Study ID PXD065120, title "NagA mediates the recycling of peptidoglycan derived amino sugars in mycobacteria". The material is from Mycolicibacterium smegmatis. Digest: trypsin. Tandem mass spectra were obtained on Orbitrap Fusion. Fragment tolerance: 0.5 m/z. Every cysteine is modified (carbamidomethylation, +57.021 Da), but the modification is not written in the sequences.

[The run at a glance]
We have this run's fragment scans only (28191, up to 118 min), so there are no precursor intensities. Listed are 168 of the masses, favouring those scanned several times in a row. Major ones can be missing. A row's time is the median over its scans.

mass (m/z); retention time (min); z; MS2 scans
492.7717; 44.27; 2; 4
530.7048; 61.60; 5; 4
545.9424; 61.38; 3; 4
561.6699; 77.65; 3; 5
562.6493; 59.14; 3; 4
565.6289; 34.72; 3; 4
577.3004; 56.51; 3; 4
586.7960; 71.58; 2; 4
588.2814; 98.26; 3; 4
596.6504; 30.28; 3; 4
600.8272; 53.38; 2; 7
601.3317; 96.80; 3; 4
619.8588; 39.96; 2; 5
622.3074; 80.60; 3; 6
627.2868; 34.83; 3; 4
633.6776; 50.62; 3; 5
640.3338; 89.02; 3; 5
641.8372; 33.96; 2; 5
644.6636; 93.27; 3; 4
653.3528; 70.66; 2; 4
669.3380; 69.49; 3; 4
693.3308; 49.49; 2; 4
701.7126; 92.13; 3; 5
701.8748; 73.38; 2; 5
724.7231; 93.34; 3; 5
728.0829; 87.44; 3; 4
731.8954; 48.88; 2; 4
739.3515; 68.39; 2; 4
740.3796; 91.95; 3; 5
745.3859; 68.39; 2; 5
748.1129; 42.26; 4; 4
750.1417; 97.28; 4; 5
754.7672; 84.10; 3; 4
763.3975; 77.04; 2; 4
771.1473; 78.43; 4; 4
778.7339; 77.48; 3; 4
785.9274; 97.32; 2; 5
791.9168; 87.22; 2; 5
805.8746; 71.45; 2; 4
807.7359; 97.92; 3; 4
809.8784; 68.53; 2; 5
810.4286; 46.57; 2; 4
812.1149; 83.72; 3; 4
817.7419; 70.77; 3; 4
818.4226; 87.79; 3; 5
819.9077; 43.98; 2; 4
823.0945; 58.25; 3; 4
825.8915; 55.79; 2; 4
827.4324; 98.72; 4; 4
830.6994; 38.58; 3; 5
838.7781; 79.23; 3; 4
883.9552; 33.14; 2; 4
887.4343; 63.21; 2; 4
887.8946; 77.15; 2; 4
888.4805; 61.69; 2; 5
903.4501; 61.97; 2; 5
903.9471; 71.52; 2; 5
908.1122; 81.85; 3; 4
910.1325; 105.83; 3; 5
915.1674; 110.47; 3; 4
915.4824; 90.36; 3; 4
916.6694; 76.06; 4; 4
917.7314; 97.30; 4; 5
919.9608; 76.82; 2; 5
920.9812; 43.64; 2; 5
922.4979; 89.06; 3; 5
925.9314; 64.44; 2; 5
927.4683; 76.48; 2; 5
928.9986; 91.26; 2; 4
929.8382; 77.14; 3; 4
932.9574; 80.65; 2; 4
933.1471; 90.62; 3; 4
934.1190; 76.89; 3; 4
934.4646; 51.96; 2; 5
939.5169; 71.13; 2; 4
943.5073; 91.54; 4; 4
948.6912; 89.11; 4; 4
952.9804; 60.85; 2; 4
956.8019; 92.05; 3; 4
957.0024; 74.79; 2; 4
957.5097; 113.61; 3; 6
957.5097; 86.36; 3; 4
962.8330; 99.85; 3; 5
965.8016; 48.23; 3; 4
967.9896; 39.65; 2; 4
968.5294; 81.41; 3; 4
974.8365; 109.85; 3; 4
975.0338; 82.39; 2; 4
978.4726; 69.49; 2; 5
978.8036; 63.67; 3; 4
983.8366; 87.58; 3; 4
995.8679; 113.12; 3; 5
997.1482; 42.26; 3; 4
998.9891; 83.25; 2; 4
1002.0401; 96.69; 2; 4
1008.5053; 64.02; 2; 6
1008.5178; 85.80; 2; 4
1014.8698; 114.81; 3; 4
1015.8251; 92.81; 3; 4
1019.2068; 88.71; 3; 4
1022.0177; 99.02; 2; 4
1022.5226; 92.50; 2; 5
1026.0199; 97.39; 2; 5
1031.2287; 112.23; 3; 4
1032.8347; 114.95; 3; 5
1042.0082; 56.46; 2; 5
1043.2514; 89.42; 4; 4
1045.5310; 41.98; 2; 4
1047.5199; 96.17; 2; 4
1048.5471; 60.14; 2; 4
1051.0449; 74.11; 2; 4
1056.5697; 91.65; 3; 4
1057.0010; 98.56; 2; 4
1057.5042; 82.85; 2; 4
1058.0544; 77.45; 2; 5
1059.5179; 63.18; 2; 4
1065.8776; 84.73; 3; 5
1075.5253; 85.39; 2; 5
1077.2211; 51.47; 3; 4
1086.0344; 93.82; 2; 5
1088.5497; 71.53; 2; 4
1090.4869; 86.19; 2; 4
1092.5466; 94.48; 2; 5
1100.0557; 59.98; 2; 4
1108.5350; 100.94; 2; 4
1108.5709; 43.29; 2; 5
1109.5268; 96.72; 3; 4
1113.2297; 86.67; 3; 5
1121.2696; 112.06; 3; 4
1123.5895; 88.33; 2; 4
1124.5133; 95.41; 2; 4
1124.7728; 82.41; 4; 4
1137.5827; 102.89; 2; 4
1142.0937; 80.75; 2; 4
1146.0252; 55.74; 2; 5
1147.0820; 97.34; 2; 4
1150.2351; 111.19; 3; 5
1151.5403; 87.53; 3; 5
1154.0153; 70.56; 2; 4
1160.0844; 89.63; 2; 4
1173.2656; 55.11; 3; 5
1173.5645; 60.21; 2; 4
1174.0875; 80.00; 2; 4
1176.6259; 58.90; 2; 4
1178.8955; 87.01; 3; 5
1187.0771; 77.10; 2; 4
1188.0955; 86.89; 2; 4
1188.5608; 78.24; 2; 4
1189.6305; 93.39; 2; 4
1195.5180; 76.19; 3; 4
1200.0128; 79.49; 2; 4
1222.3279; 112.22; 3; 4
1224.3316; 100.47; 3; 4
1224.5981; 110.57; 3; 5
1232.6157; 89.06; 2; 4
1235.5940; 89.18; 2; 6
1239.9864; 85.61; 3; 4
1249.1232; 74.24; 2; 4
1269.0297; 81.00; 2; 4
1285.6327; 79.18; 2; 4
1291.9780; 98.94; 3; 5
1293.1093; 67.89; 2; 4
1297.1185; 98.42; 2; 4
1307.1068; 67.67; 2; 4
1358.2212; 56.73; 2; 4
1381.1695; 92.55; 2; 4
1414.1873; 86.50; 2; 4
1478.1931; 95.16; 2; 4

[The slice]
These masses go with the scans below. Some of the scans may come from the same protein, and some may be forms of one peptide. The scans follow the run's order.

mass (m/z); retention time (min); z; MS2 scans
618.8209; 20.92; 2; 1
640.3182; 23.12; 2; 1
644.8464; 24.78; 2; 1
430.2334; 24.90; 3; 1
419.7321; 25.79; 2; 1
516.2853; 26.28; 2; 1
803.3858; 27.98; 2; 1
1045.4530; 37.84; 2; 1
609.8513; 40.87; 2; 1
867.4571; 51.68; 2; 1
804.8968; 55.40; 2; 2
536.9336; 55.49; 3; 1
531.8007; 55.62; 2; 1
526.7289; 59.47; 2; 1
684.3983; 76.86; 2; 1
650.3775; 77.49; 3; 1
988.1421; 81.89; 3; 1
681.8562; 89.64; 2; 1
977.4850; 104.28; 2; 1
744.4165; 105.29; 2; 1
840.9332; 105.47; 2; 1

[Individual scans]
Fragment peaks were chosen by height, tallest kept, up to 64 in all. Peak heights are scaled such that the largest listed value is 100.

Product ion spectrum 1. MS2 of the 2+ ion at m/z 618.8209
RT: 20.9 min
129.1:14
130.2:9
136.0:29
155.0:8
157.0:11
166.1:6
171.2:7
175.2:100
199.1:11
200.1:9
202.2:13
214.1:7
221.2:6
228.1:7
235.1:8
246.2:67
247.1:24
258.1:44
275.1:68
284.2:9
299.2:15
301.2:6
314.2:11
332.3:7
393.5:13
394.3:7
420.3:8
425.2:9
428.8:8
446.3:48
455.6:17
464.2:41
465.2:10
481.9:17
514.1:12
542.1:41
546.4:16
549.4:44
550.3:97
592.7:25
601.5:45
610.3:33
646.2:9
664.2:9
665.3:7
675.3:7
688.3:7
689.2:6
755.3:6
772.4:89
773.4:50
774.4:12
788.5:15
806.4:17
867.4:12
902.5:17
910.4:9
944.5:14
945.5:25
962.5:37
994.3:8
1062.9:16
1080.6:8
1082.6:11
Marked peaks: 175.2 = y1, 275.1 = b2, 314.2 = b3-H2O, 332.3 = b3, 481.9 = y9 2+, 549.4 = y4, 550.3 = y10 2+, 688.3 = b7, 944.5 = y9-H2O, 945.5 = y9-NH3, 962.5 = y9, 1082.6 = y10-NH3
Rank 1: HHGAAVDAFRR (almost certain, 99%)

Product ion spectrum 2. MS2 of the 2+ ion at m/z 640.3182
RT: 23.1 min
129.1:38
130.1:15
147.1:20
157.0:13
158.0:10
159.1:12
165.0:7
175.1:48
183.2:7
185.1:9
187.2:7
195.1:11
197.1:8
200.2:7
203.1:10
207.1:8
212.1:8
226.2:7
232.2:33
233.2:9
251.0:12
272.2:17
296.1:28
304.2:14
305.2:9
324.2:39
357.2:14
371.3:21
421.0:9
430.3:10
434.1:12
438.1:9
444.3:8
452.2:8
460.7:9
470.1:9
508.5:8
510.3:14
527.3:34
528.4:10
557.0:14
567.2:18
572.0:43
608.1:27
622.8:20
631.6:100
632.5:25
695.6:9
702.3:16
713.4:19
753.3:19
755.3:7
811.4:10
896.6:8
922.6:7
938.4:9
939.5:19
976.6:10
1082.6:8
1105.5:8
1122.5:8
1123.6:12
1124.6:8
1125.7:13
Marked peaks: 159.1 = immonium W, 175.1 = y1, 272.2 = y2, 296.1 = a2, 324.2 = b2, 357.2 = y6 2+, 371.3 = y3, 434.1 = b3-H2O, 452.2 = b3, 510.3 = y4-NH3, 527.3 = y4, 528.4 = y4 iso1, 567.2 = b4, 572.0 = y9 2+, 631.6 = p-H2O 2+, 713.4 = y6, 753.3 = b6, 811.4 = y7-NH3, 938.4 = y8-H2O, 1105.5 = b9
Rank 1: HWQDADRVPR (almost certain, 99%)

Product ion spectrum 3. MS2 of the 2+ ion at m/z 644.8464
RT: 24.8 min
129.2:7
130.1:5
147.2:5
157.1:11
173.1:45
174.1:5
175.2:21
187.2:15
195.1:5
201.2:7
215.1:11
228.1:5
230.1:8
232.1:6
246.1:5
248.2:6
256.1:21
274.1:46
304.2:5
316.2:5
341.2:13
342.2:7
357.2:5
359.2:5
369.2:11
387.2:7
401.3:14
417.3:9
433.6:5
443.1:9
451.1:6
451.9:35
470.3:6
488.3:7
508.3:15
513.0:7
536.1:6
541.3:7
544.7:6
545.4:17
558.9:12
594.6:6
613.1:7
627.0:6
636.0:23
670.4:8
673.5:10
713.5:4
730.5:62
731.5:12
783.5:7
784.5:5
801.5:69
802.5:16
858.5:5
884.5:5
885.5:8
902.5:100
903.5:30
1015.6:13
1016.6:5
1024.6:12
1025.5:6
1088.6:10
Marked peaks: 157.1 = y1-H2O, 173.1 = b2, 175.2 = y1, 246.1 = a3, 256.1 = b3-H2O, 274.1 = b3, 304.2 = y2, 359.2 = a4, 369.2 = b4-H2O, 387.2 = b4, 401.3 = y7 2+, 417.3 = y3, 451.9 = y8 2+, 470.3 = b5-H2O, 488.3 = b5, 508.3 = y9 2+, 541.3 = b6-H2O, 545.4 = y4, 558.9 = y10 2+, 636.0 = p-H2O 2+, 673.5 = y5, 730.5 = y6, 731.5 = y6 iso1, 783.5 = y7-H2O, 801.5 = y7, 802.5 = y7 iso1, 884.5 = y8-H2O, 885.5 = y8-NH3, 902.5 = y8, 903.5 = y8 iso1, 1015.6 = y9, 1016.6 = y9 iso1
Rank 1: GDTLTAGQKLER (almost certain, 99%)

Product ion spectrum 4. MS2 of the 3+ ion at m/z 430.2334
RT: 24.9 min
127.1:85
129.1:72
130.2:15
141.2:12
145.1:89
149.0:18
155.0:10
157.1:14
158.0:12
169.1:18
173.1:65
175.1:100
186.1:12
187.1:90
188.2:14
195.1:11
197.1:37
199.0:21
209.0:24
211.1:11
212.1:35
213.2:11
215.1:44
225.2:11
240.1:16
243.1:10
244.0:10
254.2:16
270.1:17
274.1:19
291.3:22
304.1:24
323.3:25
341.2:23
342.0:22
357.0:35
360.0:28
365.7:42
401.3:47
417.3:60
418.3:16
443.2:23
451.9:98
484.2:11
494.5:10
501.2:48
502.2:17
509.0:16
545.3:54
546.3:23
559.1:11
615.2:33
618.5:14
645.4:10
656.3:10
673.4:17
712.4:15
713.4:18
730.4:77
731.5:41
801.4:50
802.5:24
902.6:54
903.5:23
Same neutral mass as scan 3, in a different charge state and at about the same time. Shared peaks include that scan's y3, y4, y5, y6, y7, y7 2+, y8 and y8 2+.
Marked peaks: 145.1 = a2, 155.0 = b2-H2O, 157.1 = y1-H2O, 173.1 = b2, 175.1 = y1, 274.1 = b3, 304.1 = y2, 365.7 = y6 2+, 401.3 = y7 2+, 417.3 = y3, 418.3 = y3 iso1, 451.9 = y8 2+, 484.2 = b10-H2O 2+, 545.3 = y4, 546.3 = y4 iso1, 559.1 = y10 2+ or b6, 656.3 = y5-NH3, 673.4 = y5, 713.4 = y6-NH3, 730.4 = y6, 731.5 = y6 iso1, 801.4 = y7, 802.5 = y7 iso1, 902.6 = y8, 903.5 = y8 iso1
Rank 1: GDTLTAGQKLER (almost certain, 99%)

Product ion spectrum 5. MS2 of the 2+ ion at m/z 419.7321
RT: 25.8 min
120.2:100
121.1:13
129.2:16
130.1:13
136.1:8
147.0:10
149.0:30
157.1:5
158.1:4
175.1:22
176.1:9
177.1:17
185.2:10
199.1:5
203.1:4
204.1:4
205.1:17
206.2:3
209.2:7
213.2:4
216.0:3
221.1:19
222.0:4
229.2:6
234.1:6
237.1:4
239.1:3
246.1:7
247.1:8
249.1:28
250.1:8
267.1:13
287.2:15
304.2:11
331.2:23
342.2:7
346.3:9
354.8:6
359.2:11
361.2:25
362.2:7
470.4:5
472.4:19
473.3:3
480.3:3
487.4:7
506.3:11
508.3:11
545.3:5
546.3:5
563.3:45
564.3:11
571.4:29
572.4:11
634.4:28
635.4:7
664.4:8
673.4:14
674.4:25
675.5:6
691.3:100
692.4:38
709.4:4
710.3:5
Marked peaks: 129.2 = y1-H2O, 147.0 = y1, 177.1 = a2, 205.1 = b2, 234.1 = y2, 331.2 = y3, 346.3 = y6 2+, 470.4 = y4-NH3, 480.3 = a4, 487.4 = y4, 508.3 = b4, 634.4 = y5, 635.4 = y5 iso1, 664.4 = a6, 673.4 = y6-H2O, 674.4 = b6-H2O or y6-NH3, 691.3 = y6
Rank 1: FGFRPSK (almost certain, 99%)

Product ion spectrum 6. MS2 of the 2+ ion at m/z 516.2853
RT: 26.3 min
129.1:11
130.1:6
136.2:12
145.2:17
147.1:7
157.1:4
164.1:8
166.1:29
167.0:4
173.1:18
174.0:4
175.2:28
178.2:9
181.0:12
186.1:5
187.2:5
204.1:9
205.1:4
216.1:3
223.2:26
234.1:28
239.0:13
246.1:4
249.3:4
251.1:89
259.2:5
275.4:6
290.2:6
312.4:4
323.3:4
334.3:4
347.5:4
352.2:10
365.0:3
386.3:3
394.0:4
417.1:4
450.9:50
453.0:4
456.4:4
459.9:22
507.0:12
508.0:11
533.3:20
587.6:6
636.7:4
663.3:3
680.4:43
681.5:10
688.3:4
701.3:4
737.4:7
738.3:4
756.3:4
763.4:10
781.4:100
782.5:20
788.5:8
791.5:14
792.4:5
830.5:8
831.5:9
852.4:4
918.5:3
Marked peaks: 157.1 = y1-H2O, 175.2 = y1, 223.2 = a2, 234.1 = b2-NH3, 251.1 = b2, 259.2 = y2-NH3, 334.3 = b3-H2O, 352.2 = b3, 450.9 = y8-H2O 2+, 459.9 = y8 2+, 533.3 = y5, 663.3 = y6-NH3, 680.4 = y6, 681.5 = y6 iso1, 756.3 = b7, 763.4 = y7-H2O, 781.4 = y7, 782.5 = y7 iso1, 918.5 = y8
Rank 1: LHTFGTVTR (almost certain, 99%)

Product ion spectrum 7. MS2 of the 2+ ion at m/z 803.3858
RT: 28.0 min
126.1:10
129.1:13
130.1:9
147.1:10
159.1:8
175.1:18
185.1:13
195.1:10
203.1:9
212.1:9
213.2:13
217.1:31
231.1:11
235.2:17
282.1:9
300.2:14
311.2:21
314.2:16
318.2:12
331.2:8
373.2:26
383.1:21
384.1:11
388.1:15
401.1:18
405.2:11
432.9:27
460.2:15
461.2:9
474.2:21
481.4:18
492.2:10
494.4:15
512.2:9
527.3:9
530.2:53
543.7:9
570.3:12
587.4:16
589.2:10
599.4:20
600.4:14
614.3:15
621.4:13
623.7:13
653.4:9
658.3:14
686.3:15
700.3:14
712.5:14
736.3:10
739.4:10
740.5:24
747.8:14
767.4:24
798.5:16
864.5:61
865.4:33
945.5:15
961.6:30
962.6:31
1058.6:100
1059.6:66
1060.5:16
Marked peaks: 129.1 = y1-H2O, 147.1 = y1, 217.1 = b2, 300.2 = b3-H2O, 318.2 = b3, 373.2 = y3, 401.1 = b4-H2O, 432.9 = y8 2+, 481.4 = y9 2+, 530.2 = b5-H2O or y10 2+, 599.4 = y5, 767.4 = y7, 864.5 = y8, 865.4 = y8 iso1, 961.6 = y9, 1058.6 = y10, 1059.6 = y10 iso1
Rank 1: TDTTEPPPPAPEPEK (almost certain, 99%)

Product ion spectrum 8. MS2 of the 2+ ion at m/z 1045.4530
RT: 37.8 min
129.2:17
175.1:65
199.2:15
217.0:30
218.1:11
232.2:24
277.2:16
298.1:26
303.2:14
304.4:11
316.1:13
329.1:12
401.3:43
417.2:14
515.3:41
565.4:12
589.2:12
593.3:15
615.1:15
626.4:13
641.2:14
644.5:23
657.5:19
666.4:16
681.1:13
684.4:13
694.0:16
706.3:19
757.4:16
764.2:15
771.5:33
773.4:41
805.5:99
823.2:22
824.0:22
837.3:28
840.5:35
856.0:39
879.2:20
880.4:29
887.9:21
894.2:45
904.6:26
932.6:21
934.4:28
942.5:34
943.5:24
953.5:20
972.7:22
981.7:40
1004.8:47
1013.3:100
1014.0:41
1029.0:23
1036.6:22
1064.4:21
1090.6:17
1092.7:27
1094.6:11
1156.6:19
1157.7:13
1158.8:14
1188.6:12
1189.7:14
Marked peaks: 175.1 = y1, 298.1 = b3-H2O, 316.1 = b3, 401.3 = y3, 417.2 = b4, 515.3 = y4, 626.4 = y5-H2O, 644.5 = y5, 757.4 = y6, 894.2 = b15 2+, 904.6 = y7, 1036.6 = p-H2O 2+
Rank 1: VTDTPM(+15.99)DCHLM(+15.99)IENPER (almost certain, 99%)

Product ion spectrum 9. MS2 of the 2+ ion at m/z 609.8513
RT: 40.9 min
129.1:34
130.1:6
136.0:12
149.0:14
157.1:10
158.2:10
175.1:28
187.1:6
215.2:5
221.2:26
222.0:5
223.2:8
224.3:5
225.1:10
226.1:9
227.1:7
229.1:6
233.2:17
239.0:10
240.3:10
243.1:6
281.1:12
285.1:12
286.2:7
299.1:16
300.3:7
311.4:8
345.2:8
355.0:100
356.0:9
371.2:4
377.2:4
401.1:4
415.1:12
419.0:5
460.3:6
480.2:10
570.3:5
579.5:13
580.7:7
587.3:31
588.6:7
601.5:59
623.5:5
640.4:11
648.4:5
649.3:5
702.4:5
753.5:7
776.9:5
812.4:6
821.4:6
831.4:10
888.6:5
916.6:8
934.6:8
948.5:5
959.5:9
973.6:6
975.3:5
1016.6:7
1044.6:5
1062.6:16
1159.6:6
Marked peaks: 129.1 = a1, 136.0 = immonium Y, 157.1 = y1-H2O, 175.1 = y1, 229.1 = y2-NH3, 285.1 = b2, 355.0 = y6 2+, 579.5 = y5, 640.4 = b5, 753.5 = b6, 821.4 = y7, 888.6 = a7, 916.6 = b7, 934.6 = y8, 973.6 = b8, 1016.6 = a9, 1062.6 = y9
Rank 1: RQILELYGAR (almost certain, 99%)

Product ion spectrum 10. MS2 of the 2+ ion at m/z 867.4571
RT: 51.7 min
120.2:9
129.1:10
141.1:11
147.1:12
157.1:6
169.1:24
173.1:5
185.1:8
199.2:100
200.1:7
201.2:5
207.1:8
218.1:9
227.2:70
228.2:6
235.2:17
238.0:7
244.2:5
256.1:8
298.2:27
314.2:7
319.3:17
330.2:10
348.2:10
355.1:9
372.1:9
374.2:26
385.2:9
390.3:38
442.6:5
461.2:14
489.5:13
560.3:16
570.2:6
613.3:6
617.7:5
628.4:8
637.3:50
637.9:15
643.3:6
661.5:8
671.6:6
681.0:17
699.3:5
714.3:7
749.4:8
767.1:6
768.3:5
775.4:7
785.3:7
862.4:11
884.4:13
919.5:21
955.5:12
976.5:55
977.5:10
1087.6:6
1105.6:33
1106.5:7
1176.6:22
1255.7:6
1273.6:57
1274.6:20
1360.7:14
Marked peaks: 120.2 = immonium F, 129.1 = y1-H2O, 147.1 = y1, 199.2 = a2, 218.1 = y2, 227.2 = b2, 319.3 = y3, 372.1 = y4-H2O, 374.2 = b3, 390.3 = y4, 461.2 = b4, 489.5 = y5, 560.3 = y6, 628.4 = y14-H2O 2+, 637.3 = y14 2+, 643.3 = y7-H2O, 661.5 = y7, 681.0 = y15 2+, 775.4 = y8, 862.4 = y9, 919.5 = y10, 976.5 = y11, 977.5 = y11 iso1, 1087.6 = y12-H2O, 1105.6 = y12, 1106.5 = y12 iso1, 1176.6 = y13, 1255.7 = y14-H2O, 1273.6 = y14, 1274.6 = y14 iso1, 1360.7 = y15
Rank 1: IIFSPAEGGSNTAVATAK (almost certain, 99%)

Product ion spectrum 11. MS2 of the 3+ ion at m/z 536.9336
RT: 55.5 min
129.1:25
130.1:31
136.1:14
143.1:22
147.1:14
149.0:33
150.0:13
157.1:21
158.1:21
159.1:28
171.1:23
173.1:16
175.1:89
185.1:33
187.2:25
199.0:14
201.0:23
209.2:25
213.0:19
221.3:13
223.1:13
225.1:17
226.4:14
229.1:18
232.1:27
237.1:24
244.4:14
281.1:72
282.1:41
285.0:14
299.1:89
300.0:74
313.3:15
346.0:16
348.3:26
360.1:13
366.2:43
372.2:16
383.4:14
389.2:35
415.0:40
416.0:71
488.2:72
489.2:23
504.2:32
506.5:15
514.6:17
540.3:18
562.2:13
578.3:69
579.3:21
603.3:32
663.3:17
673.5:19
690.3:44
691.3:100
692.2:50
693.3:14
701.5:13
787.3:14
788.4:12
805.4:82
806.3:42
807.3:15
Marked peaks: 157.1 = y1-H2O, 175.1 = y1, 209.2 = a2, 232.1 = b4 2+, 237.1 = b2, 366.2 = b3, 389.2 = y3, 488.2 = y4, 489.2 = y4 iso1, 504.2 = b9 2+, 578.3 = b5, 579.3 = b5 iso1, 603.3 = y5, 663.3 = a6, 690.3 = y6, 691.3 = b6, 692.2 = b6 iso1, 805.4 = y7, 806.3 = y7 iso1
Rank 1: HVEPDLLDSDVVDR (almost certain, 99%)

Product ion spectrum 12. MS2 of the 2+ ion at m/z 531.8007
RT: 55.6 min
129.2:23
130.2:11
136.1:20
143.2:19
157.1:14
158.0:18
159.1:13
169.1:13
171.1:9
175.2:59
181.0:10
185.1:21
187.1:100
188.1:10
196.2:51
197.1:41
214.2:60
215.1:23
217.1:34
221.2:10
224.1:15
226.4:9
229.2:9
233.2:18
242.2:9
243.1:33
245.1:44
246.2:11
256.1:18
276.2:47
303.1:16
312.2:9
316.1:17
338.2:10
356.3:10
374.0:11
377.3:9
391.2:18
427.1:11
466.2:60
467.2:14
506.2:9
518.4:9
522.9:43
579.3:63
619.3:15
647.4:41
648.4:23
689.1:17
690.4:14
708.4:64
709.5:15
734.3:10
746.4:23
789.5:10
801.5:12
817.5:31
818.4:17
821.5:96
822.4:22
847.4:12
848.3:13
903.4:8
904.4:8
Against scan 9, the neutral mass is about 156.10 Da lighter. Recurring here: that scan's y1, y5 and y7. Moved by the same mass: that scan's b8 to 817.5 (b7 here).
Marked peaks: 136.1 = immonium Y, 157.1 = y1-H2O, 175.2 = y1, 214.2 = a2, 224.1 = b2-H2O, 229.2 = y2-NH3, 242.2 = b2, 246.2 = y2, 303.1 = y3, 338.2 = b3-NH3, 466.2 = y4, 467.2 = y4 iso1, 522.9 = p-H2O 2+, 579.3 = y5, 708.4 = y6, 709.5 = y6 iso1, 817.5 = b7, 818.4 = b7 iso1, 821.5 = y7, 822.4 = y7 iso1
Rank 1: QILELYGAR (almost certain, 99%)

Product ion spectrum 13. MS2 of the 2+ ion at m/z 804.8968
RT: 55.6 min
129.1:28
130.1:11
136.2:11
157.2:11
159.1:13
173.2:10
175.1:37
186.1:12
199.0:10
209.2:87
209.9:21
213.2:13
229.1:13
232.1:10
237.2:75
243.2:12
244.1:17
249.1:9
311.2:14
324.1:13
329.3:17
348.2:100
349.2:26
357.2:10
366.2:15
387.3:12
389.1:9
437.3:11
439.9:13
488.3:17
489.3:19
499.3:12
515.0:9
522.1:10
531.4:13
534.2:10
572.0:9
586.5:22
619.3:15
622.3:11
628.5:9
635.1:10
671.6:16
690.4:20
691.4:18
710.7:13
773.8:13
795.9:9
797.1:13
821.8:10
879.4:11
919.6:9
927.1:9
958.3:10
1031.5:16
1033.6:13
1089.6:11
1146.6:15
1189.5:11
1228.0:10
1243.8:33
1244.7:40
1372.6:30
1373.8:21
The same neutral mass as scan 11, at another charge and at about the same time. The peaks in common include that scan's b2, b3, b6, y1, y3, y4 and y6.
Marked peaks: 157.2 = y1-H2O, 175.1 = y1, 209.2 = a2, 237.2 = b2, 348.2 = b3-H2O, 366.2 = b3, 389.1 = y3, 488.3 = y4, 690.4 = y6, 691.4 = b6, 795.9 = p-H2O 2+, 919.6 = b8, 1031.5 = y9, 1146.6 = y10, 1243.8 = y11, 1372.6 = y12
Rank 1: HVEPDLLDSDVVDR (almost certain, 99%)

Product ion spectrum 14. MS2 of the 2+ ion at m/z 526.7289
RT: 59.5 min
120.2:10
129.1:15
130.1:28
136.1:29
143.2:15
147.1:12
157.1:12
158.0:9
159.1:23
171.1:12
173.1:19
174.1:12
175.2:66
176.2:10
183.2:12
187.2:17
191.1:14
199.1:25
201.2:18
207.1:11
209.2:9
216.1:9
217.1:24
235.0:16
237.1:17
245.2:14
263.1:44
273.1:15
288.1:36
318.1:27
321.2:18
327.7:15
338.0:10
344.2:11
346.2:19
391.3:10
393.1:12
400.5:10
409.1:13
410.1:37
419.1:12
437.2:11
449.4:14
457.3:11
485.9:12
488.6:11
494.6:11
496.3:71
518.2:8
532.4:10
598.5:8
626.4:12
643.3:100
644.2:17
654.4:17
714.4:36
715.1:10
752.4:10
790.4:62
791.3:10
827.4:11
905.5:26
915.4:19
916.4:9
Marked peaks: 136.1 = immonium Y, 175.2 = y1, 235.0 = a2, 245.2 = b2-H2O, 263.1 = b2, 321.2 = y2-NH3, 391.3 = y3-H2O, 410.1 = b3, 496.3 = y4, 643.3 = y5, 790.4 = y6, 791.3 = y6 iso1, 905.5 = y7
Rank 1: M(+15.99)DFFSAYR (almost certain, 99%)

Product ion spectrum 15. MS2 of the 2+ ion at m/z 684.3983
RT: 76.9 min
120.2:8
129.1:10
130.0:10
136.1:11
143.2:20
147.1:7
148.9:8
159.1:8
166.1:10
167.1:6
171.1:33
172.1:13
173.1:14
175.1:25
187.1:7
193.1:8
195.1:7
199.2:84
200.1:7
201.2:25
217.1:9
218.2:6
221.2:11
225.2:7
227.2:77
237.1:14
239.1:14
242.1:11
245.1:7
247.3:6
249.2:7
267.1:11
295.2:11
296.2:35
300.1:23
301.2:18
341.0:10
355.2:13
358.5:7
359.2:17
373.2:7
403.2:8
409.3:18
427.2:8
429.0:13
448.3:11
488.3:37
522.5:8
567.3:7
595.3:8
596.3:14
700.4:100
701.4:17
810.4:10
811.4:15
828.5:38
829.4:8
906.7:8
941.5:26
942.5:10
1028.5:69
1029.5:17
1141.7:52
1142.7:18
Marked peaks: 175.1 = y1, 199.2 = a2, 227.2 = b2, 359.2 = y3, 409.3 = b4-H2O, 427.2 = b4, 488.3 = y4, 522.5 = b5-H2O, 700.4 = y6, 701.4 = y6 iso1, 810.4 = y7-H2O, 811.4 = y7-NH3, 828.5 = y7, 829.4 = y7 iso1, 941.5 = y8, 942.5 = y8 iso1, 1028.5 = y9, 1029.5 = y9 iso1, 1141.7 = y10, 1142.7 = y10 iso1
Rank 1: LIISLQPDEAIR (almost certain, 99%)

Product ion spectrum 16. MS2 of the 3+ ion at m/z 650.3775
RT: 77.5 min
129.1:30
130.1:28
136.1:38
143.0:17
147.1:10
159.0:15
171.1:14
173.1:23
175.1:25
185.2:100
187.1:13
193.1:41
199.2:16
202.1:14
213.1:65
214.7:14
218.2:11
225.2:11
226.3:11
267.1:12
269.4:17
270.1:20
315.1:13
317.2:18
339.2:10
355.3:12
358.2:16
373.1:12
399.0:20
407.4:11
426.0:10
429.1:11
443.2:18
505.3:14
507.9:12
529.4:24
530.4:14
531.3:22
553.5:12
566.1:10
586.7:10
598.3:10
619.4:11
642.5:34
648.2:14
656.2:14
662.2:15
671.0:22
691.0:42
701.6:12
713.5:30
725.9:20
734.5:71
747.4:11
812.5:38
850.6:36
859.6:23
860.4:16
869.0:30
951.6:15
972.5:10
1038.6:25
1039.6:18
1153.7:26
Marked peaks: 175.1 = y1, 185.2 = a2, 213.1 = b2, 317.2 = y3, 355.3 = a4, 426.0 = y8 2+, 529.4 = y5, 642.5 = y6, 691.0 = y14 2+, 713.5 = y7, 734.5 = y15 2+, 812.5 = y17 2+, 850.6 = y8, 869.0 = y18 2+, 951.6 = y9, 1038.6 = y10, 1039.6 = y10 iso1, 1153.7 = y11
Rank 1: IVLGVSGGLDSTHALIVAAR (almost certain, 99%)

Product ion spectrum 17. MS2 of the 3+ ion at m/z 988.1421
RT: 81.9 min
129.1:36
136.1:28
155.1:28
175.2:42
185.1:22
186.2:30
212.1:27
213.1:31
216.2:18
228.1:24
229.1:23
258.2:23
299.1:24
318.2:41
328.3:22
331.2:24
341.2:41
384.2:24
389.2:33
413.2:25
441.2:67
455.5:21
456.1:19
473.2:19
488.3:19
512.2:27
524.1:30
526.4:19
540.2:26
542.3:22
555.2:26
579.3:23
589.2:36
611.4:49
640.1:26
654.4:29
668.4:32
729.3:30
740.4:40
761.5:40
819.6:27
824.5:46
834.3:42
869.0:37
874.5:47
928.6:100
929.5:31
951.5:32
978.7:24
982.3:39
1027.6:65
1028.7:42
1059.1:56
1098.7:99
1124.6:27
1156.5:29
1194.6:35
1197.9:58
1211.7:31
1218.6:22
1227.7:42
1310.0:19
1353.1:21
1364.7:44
Marked peaks: 136.1 = immonium Y, 175.2 = y1, 228.1 = y2-H2O, 258.2 = b2, 328.3 = y3-NH3, 384.2 = a4, 740.4 = y7, 982.3 = p-H2O 3+, 1027.6 = y10, 1028.7 = y10 iso1, 1059.1 = y20 2+, 1156.5 = y11, 1194.6 = y23 2+, 1227.7 = y12, 1310.0 = b25 2+, 1353.1 = y26 2+, 1364.7 = y13
Rank 1: WAPGYAEAGAYNVTFHAEATDNPIAVAR (highly likely, 90%)

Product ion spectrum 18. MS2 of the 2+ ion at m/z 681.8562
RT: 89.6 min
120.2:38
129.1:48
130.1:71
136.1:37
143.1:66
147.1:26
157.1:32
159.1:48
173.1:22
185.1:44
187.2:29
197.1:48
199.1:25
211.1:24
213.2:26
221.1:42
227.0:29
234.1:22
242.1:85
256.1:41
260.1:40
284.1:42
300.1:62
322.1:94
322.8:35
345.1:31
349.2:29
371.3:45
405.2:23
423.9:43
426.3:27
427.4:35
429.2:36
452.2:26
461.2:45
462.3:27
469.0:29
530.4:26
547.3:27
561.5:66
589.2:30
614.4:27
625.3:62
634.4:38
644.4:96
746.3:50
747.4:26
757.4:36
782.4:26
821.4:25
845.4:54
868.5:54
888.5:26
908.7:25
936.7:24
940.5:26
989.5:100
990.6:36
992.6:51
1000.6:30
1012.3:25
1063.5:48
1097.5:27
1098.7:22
Marked peaks: 120.2 = immonium F, 129.1 = y1-H2O, 147.1 = y1, 187.2 = b2, 300.1 = b3, 371.3 = b4, 461.2 = y4, 746.3 = y7, 747.4 = y7 iso1, 845.4 = y8, 992.6 = y9, 1063.5 = y10
Rank 1: ADIAFVVADAGWK (almost certain, 99%)

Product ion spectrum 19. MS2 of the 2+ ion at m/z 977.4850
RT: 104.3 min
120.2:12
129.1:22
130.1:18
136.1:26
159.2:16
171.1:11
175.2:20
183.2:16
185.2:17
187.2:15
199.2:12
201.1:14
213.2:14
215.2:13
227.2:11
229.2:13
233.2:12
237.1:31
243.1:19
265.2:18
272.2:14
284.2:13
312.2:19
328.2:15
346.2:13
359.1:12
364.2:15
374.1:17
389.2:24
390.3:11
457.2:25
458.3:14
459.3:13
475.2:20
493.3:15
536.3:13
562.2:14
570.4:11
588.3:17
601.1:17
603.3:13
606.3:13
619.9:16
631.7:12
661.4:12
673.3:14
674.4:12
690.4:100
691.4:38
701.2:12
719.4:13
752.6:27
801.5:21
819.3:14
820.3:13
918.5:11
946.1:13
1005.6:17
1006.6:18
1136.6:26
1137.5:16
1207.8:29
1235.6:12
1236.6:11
Marked peaks: 120.2 = immonium F, 129.1 = y1-H2O, 364.2 = a3, 374.1 = b3-H2O, 389.2 = y4, 475.2 = b4-H2O, 493.3 = b4, 536.3 = y5, 588.3 = b5-H2O, 606.3 = b5, 673.3 = y7-NH3, 690.4 = y7, 691.4 = y7 iso1, 701.2 = b6-H2O, 719.4 = b6, 801.5 = y8-H2O or b7-NH3, 819.3 = y8, 918.5 = y9, 1005.6 = y10, 1136.6 = y11, 1137.5 = y11 iso1, 1235.6 = y12, 1236.6 = y12 iso1
Rank 1: EFDTLLVMSVEPGFGGQK (almost certain, 99%)

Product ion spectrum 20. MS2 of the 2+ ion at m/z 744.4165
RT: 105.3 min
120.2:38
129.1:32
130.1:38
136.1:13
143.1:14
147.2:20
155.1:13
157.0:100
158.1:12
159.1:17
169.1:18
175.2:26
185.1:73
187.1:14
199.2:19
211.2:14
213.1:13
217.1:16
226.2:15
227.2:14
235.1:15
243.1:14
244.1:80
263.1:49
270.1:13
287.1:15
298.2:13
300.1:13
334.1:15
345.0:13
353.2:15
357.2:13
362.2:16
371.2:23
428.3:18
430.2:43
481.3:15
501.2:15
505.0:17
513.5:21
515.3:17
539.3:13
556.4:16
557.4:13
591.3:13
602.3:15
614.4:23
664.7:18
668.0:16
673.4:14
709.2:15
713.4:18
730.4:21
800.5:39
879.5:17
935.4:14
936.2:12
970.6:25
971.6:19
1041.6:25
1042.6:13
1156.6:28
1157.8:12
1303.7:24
Marked peaks: 120.2 = immonium F, 129.1 = y1-H2O, 147.2 = y1, 157.0 = a2, 159.1 = immonium W, 185.1 = b2, 226.2 = y2-H2O, 244.1 = y2, 430.2 = y3, 501.2 = y4, 614.4 = y5, 713.4 = y6, 800.5 = y7, 970.6 = y9, 971.6 = y9 iso1, 1041.6 = y10, 1042.6 = y10 iso1, 1156.6 = y11, 1303.7 = y12
Rank 1: ALFDAGLSVIAWPK (almost certain, 99%)

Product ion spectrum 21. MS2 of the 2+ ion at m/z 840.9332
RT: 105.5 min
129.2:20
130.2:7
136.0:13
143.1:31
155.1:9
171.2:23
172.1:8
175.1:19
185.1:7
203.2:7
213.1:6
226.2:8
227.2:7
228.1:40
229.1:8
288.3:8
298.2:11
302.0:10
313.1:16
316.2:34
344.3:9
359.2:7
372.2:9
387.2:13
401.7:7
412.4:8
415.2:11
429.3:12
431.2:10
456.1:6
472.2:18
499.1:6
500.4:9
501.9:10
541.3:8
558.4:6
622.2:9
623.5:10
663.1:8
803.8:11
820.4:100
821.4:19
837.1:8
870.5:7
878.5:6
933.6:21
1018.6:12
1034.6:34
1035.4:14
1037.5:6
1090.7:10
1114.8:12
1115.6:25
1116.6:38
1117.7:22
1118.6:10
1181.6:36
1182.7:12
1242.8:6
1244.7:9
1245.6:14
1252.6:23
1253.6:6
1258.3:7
Marked peaks: 175.1 = a2 or y1, 185.1 = b2-H2O, 203.2 = b2, 288.3 = a3, 298.2 = b3-H2O, 316.2 = b3, 401.7 = y8-H2O 2+, 429.3 = b4, 431.2 = y4-NH3, 472.2 = a5, 820.4 = y8, 821.4 = y8 iso1, 933.6 = y9, 1034.6 = y10, 1035.4 = y10 iso1, 1181.6 = y11, 1182.7 = y11 iso1, 1252.6 = y12, 1253.6 = y12 iso1
Rank 1: SDILAFTLPGFATGDR (almost certain, 99%)

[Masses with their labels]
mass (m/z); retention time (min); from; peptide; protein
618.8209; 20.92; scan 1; HHGAAVDAFRR; nadE
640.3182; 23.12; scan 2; HWQDADRVPR; zwf
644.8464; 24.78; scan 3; GDTLTAGQKLER; LysM domain protein (I7FMU4)
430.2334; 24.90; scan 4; GDTLTAGQKLER; LysM domain protein (I7FMU4)
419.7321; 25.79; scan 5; FGFRPSK; nadE
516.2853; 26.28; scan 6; LHTFGTVTR; fadE31
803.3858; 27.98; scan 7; TDTTEPPPPAPEPEK; LysM domain protein (I7FMU4)
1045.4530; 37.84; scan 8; VTDTPM(+15.99)DCHLM(+15.99)IENPER; rpe
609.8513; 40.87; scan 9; RQILELYGAR; cysM
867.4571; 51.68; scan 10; IIFSPAEGGSNTAVATAK; cysM
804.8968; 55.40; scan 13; HVEPDLLDSDVVDR; zwf
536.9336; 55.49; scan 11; HVEPDLLDSDVVDR; zwf
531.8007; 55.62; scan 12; QILELYGAR; cysM
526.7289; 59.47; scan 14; M(+15.99)DFFSAYR; nadE
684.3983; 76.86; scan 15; LIISLQPDEAIR; zwf
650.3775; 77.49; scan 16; IVLGVSGGLDSTHALIVAAR; nadE
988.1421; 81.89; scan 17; WAPGYAEAGAYNVTFHAEATDNPIAVAR; rpe
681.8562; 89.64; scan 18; ADIAFVVADAGWK; cysM
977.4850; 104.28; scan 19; EFDTLLVMSVEPGFGGQK; rpe
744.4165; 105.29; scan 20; ALFDAGLSVIAWPK; fadE31
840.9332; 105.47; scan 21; SDILAFTLPGFATGDR; nadE

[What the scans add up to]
- Scans 1, 5, 14, 16 and 21: 5 peptides of Glutamine-dependent NAD(+) synthetase (nadE, I7GDU2). These scans cover residues 1-8, 295-305, 363-382, 392-407 and 578-584 of its 680 residues.
- Scans 2, 11, 13 and 15: 3 peptides of Glucose-6-phosphate 1-dehydrogenase (zwf, A0QP90). These scans cover residues 70-83, 378-389 and 458-467 of its 495 residues.
- Scans 3, 4 and 7: 2 peptides of LysM domain protein (MSMEI_3575, I7FMU4). These scans cover residues 2-13 and 108-122 of its 208 residues.
- Scans 6 and 20: 2 peptides of Acyl-CoA dehydrogenase (fadE31, I7G9M9). These scans cover residues 47-60 and 289-297 of its 380 residues.
- Scans 8, 17 and 19: 3 peptides of Ribulose-phosphate 3-epimerase (rpe, A0QWU4). These scans cover residues 57-101 and 129-146 of its 225 residues.
- Scans 9, 10, 12 and 18: 4 peptides of O-phosphoserine sulfhydrylase (cysM, A0R1X2). These scans cover residues 110-137 and 287-299 of its 323 residues.